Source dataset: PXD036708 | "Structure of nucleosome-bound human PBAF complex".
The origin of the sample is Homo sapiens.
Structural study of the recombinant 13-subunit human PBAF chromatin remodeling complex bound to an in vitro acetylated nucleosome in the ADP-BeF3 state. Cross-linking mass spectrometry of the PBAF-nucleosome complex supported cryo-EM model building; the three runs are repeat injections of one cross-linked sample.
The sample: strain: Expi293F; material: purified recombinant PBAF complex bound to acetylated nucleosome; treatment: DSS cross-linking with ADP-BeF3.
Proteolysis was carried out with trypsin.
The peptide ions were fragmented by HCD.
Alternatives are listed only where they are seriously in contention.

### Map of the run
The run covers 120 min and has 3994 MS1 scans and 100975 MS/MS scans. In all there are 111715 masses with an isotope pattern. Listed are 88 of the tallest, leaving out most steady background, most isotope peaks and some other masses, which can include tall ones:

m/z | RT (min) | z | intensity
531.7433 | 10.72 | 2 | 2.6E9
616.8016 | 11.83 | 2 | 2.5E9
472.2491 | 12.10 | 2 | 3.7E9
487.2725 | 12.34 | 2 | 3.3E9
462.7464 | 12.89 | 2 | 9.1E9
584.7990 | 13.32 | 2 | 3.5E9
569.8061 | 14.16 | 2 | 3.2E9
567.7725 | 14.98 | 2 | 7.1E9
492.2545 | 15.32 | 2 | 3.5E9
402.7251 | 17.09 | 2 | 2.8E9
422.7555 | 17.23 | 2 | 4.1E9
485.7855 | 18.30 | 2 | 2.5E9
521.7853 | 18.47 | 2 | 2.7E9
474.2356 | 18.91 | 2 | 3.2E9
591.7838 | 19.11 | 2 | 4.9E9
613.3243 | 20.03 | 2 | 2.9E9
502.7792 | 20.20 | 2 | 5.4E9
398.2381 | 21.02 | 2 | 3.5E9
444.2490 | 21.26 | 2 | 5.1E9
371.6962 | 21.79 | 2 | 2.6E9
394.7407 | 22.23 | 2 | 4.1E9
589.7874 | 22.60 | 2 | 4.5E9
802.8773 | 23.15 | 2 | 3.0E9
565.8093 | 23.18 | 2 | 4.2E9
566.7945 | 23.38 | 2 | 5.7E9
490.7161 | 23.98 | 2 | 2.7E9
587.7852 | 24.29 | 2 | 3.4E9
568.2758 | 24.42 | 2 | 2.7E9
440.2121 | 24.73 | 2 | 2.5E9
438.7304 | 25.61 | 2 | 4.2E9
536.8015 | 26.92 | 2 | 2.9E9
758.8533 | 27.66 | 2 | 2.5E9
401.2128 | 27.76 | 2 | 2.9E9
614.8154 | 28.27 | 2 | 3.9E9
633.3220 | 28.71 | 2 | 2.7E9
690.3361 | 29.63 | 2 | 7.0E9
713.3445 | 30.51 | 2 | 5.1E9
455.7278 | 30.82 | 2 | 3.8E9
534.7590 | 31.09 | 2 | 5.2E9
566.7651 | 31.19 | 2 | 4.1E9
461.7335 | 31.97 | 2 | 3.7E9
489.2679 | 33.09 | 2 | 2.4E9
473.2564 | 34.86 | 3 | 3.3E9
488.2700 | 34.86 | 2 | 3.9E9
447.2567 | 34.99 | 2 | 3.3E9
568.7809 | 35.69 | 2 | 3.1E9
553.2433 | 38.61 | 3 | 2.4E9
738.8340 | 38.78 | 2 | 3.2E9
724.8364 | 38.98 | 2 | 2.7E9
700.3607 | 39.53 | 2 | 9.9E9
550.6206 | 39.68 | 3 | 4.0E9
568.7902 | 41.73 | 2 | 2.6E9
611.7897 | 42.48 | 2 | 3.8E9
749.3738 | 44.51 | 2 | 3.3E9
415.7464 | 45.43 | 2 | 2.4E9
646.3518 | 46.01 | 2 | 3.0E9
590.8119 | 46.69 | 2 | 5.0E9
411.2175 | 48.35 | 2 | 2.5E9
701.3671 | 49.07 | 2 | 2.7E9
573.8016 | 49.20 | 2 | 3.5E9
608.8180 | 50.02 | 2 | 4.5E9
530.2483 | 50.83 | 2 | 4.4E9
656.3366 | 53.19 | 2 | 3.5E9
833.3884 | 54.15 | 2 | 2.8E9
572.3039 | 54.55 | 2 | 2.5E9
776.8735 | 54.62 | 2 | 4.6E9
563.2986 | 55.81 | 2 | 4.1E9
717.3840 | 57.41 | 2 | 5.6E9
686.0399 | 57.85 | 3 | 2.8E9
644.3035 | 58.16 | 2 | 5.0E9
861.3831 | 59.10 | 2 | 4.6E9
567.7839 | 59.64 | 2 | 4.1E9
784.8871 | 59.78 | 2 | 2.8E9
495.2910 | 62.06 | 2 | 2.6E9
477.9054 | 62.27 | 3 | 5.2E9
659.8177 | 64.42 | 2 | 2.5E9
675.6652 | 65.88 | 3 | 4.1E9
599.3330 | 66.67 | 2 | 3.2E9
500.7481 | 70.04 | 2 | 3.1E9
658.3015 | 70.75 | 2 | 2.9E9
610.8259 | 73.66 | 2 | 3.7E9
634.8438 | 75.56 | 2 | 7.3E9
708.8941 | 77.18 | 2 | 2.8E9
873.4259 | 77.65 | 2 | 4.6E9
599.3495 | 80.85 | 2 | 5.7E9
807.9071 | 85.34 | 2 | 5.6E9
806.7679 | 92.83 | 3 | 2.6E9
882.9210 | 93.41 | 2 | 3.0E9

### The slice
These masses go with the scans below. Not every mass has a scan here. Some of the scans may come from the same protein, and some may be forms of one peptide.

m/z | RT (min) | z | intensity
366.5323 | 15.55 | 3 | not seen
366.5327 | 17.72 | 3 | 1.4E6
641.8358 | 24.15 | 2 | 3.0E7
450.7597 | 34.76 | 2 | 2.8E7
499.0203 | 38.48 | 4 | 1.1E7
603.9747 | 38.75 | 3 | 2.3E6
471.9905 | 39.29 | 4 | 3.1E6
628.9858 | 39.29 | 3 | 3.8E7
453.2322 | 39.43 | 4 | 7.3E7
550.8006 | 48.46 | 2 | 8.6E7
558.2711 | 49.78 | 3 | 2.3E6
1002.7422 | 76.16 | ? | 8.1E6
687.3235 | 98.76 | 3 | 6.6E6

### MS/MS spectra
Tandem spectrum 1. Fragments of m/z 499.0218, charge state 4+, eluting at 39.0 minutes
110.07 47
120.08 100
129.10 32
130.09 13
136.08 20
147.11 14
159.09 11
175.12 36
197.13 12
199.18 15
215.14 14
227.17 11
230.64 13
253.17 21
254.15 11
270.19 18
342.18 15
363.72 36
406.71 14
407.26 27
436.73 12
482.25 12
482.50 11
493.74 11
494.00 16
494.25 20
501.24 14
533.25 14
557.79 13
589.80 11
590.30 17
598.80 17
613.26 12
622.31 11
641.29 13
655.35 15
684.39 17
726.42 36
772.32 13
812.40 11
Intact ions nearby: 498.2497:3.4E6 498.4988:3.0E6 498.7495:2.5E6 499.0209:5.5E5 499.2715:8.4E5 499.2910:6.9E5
Candidates: {"KLEAELLQIEERHQEK": "tentative"}
Source protein: SWI/SNF-related matrix-associated actin-dependent regulator of chromatin subfamily E member 1 (SMARCE1, Q969G3), if the peptide is right
Fragment ions:
imm H	110.07
y1-H2O	129.10
y1-NH3	130.09
y1	147.11
y9-H2O^2+	589.80
y9-NH3^2+	590.30
y9^2+	598.80
y10^2+	655.35
b6	684.39

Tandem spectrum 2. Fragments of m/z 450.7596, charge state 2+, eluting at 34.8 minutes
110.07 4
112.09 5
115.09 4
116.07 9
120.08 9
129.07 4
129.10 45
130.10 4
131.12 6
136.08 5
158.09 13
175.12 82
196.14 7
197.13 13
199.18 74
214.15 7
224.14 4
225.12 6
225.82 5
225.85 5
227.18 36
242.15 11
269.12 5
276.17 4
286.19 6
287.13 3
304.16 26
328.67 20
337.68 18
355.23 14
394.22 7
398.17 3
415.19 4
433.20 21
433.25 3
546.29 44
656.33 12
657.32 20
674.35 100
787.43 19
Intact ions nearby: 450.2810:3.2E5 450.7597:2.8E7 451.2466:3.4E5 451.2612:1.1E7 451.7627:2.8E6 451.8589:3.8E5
Candidates: {"LLQIEER": "firm"}
Source protein: SWI/SNF-related matrix-associated actin-dependent regulator of chromatin subfamily E member 1 (SMARCE1, Q969G3) (or a close relative)
Fragment ions:
imm R-NH3	112.09
y1-NH3	158.09
y1	175.12
a2	199.18
int LQ-CO	214.15
b2	227.18
int LQ	242.15
y2-NH3	287.13
y2	304.16
y5-H2O^2+	328.67
y5^2+	337.68
b3	355.23
y6^2+	394.22
y3-H2O	415.19
y3	433.20
y4	546.29
y5-H2O	656.33
y5-NH3	657.32
y5	674.35
y6	787.43

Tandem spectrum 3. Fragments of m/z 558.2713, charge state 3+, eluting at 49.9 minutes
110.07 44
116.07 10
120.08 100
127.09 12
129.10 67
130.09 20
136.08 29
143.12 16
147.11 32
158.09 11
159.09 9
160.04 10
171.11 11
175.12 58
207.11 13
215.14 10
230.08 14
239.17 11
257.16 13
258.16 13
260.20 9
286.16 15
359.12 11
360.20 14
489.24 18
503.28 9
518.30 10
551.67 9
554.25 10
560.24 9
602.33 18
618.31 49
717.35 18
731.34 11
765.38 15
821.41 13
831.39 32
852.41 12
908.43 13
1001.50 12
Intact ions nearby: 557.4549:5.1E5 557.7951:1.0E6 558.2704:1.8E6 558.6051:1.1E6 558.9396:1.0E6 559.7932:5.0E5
Candidates: {"KFLESTDSFN[+0.9840]NELK": "good", "KFLESTDSFNN[+0.9840]ELK": "speculative"}
Too few site-determining ions to place the modification firmly.
Source protein: SWI/SNF-related matrix-associated actin-dependent regulator of chromatin subfamily E member 1 (SMARCE1, Q969G3)
Fragment ions, assuming the first:
imm F	120.08
y1-H2O	129.10
y1-NH3	130.09
y1	147.11
b2-H2O	258.16
y2	260.20
int N[+0.9840]NE	359.12
y4	503.28
b4	518.30
y5	618.31
y6	765.38
b7	821.41
y7	852.41
b8	908.43

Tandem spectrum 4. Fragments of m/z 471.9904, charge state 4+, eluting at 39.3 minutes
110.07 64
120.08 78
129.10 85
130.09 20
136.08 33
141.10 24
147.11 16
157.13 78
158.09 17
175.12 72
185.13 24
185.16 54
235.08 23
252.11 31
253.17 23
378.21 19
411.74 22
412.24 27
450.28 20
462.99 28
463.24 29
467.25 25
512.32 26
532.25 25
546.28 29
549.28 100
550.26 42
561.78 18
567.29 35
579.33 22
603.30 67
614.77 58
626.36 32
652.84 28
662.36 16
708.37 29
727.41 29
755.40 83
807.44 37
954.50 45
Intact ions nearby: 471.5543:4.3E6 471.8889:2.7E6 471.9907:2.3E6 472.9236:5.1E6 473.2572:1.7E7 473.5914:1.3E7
Candidates: {"KFLE[+57.0215]STDSFNNELKR": "speculative", "[+57.0215]-KFLESTDSFNNELKR": "speculative"}
Too few site-determining ions to place the modification firmly.
Source protein: SWI/SNF-related matrix-associated actin-dependent regulator of chromatin subfamily E member 1 (SMARCE1, Q969G3), if the peptide is right
Fragment ions, assuming the first:
imm F	120.08
y1-NH3	158.09
y1	175.12
y6-H2O^2+	378.21
y9^2+	561.78
y10-H2O^2+	603.30
b5	662.36
y6-H2O	755.40

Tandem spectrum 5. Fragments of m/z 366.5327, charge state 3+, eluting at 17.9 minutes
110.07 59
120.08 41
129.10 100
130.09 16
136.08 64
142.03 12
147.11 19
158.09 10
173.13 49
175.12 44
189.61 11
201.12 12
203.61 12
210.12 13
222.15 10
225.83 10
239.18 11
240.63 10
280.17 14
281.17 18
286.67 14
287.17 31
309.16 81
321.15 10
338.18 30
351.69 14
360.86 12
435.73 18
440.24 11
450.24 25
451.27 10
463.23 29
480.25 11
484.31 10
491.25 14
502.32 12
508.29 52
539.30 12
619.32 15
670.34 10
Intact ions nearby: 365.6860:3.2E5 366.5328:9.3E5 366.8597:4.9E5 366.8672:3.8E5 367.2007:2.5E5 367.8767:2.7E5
Candidates: {"VQSLMVHQR": "firm"}
Source protein: SWI/SNF-related matrix-associated actin-dependent regulator of chromatin subfamily E member 1 (SMARCE1, Q969G3)
Fragment ions:
imm H	110.07
y1-NH3	158.09
y1	175.12
b2-H2O	210.12
a3	287.17
parent-NH3^3+	360.86
y7^2+	435.73
y3	440.24
y8-NH3^2+	491.25
y4	539.30
y5	670.34

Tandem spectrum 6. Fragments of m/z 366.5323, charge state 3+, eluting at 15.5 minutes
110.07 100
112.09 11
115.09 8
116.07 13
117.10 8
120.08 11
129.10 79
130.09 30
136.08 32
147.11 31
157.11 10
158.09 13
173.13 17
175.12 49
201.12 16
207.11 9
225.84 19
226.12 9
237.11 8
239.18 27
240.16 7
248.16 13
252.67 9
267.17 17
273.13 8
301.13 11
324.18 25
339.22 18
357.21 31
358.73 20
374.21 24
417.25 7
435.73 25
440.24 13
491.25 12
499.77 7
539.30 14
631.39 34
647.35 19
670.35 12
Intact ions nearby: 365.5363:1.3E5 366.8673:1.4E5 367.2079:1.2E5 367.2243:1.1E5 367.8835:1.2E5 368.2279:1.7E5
Same precursor as scan 5, but 2 min earlier. The peaks in common include that scan's y1, y3, y4, y5 and y7^2+.
Candidates: {"VQSLMVHQR": "firm"}
Source protein: SWI/SNF-related matrix-associated actin-dependent regulator of chromatin subfamily E member 1 (SMARCE1, Q969G3)
Fragment ions:
imm H	110.07
imm R-NH3	112.09
y1-H2O	157.11
y1-NH3	158.09
y1	175.12
y7^2+	435.73
y3	440.24
y8-NH3^2+	491.25
y8^2+	499.77
y4	539.30
y5	670.35

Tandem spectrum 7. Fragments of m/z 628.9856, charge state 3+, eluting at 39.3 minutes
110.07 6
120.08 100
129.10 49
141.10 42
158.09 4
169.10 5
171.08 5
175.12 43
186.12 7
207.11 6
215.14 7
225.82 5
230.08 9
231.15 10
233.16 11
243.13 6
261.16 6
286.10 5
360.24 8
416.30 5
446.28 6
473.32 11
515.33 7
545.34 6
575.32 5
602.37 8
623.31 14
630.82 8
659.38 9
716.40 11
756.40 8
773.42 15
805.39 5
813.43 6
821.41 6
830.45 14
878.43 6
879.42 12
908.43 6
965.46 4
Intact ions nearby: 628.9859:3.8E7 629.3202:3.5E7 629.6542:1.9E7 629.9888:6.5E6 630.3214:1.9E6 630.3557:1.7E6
Candidates: {"K[+57.0215]FLESTDSFNNELKR": "speculative", "KFLESTDSFNNELK[+57.0215]R": "speculative", "[+57.0215]-KFLESTDSFNNELKR": "speculative", "KFLE[+57.0215]STDSFNNELKR": "speculative"}
Too few site-determining ions to place the modification firmly.
Source protein: SWI/SNF-related matrix-associated actin-dependent regulator of chromatin subfamily E member 1 (SMARCE1, Q969G3), if the peptide is right
Fragment ions, assuming the first:
imm F	120.08
y1-NH3	158.09
y1	175.12
int LE-CO	215.14
int FL-CO	233.16
int LE	243.13
int FL	261.16
y3	416.30
b3	446.28
y4	545.34
b4	575.32
parent-NH3^3+	623.31
y5	659.38
y6-NH3	756.40
y6	773.42
b7	878.43
b8	965.46

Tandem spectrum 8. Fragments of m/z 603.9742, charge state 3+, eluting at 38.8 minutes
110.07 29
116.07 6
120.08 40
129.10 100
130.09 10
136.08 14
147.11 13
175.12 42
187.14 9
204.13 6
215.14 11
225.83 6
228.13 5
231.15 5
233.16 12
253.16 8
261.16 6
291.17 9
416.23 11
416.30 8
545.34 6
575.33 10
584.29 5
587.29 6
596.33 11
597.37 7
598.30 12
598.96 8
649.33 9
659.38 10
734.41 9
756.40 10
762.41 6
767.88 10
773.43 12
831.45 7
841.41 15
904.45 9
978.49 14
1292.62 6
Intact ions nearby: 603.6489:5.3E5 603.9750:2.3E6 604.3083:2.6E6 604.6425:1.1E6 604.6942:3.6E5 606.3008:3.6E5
Candidates: {"KFLESTD[-18.0106]SFNNELKR": "speculative", "KFLEST[-18.0106]DSFNNELKR": "speculative", "KFLES[-18.0106]TDSFNNELKR": "speculative", "KFLESTDS[-18.0106]FNNELKR": "speculative"}
Too few site-determining ions to place the modification firmly.
Source protein: SWI/SNF-related matrix-associated actin-dependent regulator of chromatin subfamily E member 1 (SMARCE1, Q969G3)
Fragment ions, assuming the first:
imm F	120.08
y1	175.12
y3	416.30
y4	545.34
parent-NH3^3+	598.30
y5	659.38
y6-NH3	756.40
y13^2+	767.88
y6	773.43
y14^2+	841.41
y11	1292.62

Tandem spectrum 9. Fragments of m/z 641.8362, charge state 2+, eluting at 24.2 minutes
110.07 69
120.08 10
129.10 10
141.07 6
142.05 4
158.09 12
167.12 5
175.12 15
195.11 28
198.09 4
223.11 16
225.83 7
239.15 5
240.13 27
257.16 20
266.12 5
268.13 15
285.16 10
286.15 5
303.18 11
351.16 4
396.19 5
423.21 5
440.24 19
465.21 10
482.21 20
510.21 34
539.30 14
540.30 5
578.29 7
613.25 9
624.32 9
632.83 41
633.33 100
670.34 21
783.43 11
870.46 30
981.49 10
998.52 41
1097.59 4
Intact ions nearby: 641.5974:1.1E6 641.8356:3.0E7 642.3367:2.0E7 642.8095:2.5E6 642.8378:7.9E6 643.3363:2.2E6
Relative to scan 5, the neutral mass is about 185.08 Da heavier. Shared peaks include scan 5's y1, y3, y4 and y5.
Candidates: {"[+57.0215]-QVQSLMVHQR": "fair"}
Source protein: SWI/SNF-related matrix-associated actin-dependent regulator of chromatin subfamily E member 1 (SMARCE1, Q969G3), if the peptide is right
Fragment ions:
imm H	110.07
a1	158.09
y1	175.12
a2	257.16
int HQ	266.12
b2-NH3	268.13
b2	285.16
y2-NH3	286.15
y2	303.18
b3-NH3	396.19
y3-NH3	423.21
y3	440.24
y4	539.30
parent-H2O^2+	632.83
parent-NH3^2+	633.33
y5	670.34
y6	783.43
y7	870.46
y8-NH3	981.49
y8	998.52
y9	1097.59

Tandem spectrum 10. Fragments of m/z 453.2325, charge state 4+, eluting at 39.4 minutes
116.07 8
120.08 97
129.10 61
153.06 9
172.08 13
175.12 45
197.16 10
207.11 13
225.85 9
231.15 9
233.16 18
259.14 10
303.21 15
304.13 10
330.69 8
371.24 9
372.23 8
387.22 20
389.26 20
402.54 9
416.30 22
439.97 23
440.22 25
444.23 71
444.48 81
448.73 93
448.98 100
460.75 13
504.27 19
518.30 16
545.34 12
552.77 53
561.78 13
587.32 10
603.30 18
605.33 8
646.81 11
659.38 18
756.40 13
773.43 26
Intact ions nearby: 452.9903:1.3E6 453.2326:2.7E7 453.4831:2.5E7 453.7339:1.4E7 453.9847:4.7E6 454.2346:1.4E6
Candidates: {"KFLESTD[-18.0106]SFNNELKR": "tentative", "KFLEST[-18.0106]DSFNNELKR": "speculative"}
Too few site-determining ions to place the modification firmly.
Source protein: SWI/SNF-related matrix-associated actin-dependent regulator of chromatin subfamily E member 1 (SMARCE1, Q969G3)
Fragment ions, assuming the first:
imm F	120.08
y1	175.12
b2-NH3	259.14
y2	303.21
b3-H2O	371.24
b3-NH3	372.23
y6^2+	387.22
b3	389.26
y10^3+	402.54
y3	416.30
parent-H2O^4+	448.73
parent-NH3^4+	448.98
y7^2+	460.75
y8^2+	504.27
b4	518.30
y4	545.34
y9^2+	552.77
b5-H2O	587.32
y10^2+	603.30
b5	605.33
y11^2+	646.81
y5	659.38
y6-NH3	756.40
y6	773.43

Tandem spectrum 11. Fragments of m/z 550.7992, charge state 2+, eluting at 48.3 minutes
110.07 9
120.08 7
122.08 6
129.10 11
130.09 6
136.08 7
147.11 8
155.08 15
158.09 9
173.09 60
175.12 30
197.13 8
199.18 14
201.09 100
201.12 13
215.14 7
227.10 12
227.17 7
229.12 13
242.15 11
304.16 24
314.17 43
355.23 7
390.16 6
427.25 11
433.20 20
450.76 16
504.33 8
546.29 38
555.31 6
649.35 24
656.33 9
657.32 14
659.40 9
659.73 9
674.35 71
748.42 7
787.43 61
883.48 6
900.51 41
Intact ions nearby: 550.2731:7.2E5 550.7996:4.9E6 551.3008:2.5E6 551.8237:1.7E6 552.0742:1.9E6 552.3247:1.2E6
Compared with scan 2, this peptide measures about 200.08 Da heavier. Recurring here: scan 2's y1, y2, y3, y4, y5 and y6. Shifted by that mass: scan 2's b2 to 427.25 (b4 here), b3 to 555.31 (b5 here).
Candidates: {"AELLQIEER": "firm"}
Source protein: SWI/SNF-related matrix-associated actin-dependent regulator of chromatin subfamily E member 1 (SMARCE1, Q969G3)
Fragment ions:
y1-NH3	158.09
a2	173.09
y1	175.12
int LL-CO	199.18
b2	201.09
int LL	227.17
int LQ	242.15
y2	304.16
b3	314.17
int LLQ	355.23
b4	427.25
y3	433.20
y7^2+	450.76
y4	546.29
b5	555.31
y5-H2O	656.33
y5-NH3	657.32
y5	674.35
y6	787.43
y7	900.51

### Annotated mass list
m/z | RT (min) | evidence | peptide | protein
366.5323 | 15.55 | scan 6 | VQSLMVHQR | SMARCE1
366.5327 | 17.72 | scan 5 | VQSLMVHQR | SMARCE1
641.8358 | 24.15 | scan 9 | [+57.0215]-QVQSLMVHQR (uncertain) | SMARCE1, if the peptide is right
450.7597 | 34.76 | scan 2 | LLQIEER | SMARCE1 (or a close relative)
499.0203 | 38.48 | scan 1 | KLEAELLQIEERHQEK (uncertain) | SMARCE1, if the peptide is right
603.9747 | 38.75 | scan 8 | KFLESTD[-18.0106]SFNNELKR (site uncertain) | SMARCE1
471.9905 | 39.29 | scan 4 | KFLE[+57.0215]STDSFNNELKR (only a guess) | SMARCE1, if the peptide is right
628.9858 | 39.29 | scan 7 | K[+57.0215]FLESTDSFNNELKR (only a guess) | SMARCE1, if the peptide is right
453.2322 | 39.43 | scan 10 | KFLESTD[-18.0106]SFNNELKR (site uncertain) | SMARCE1
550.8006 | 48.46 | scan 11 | AELLQIEER | SMARCE1
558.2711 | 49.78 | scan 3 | KFLESTDSFN[+0.9840]NELK (site uncertain) | SMARCE1
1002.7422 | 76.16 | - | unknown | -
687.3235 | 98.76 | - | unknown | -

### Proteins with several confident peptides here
- Scans 2, 3, 5, 6, 8, 10 and 11: 5 peptides of SWI/SNF-related matrix-associated actin-dependent regulator of chromatin subfamily E member 1 (SMARCE1, Q969G3). These scans cover residues 231-239, 243-251 and 258-272 of its 411 residues. 1 of the peptides could also come from a close relative. Scans 1, 4, 7 and 9 may belong here too.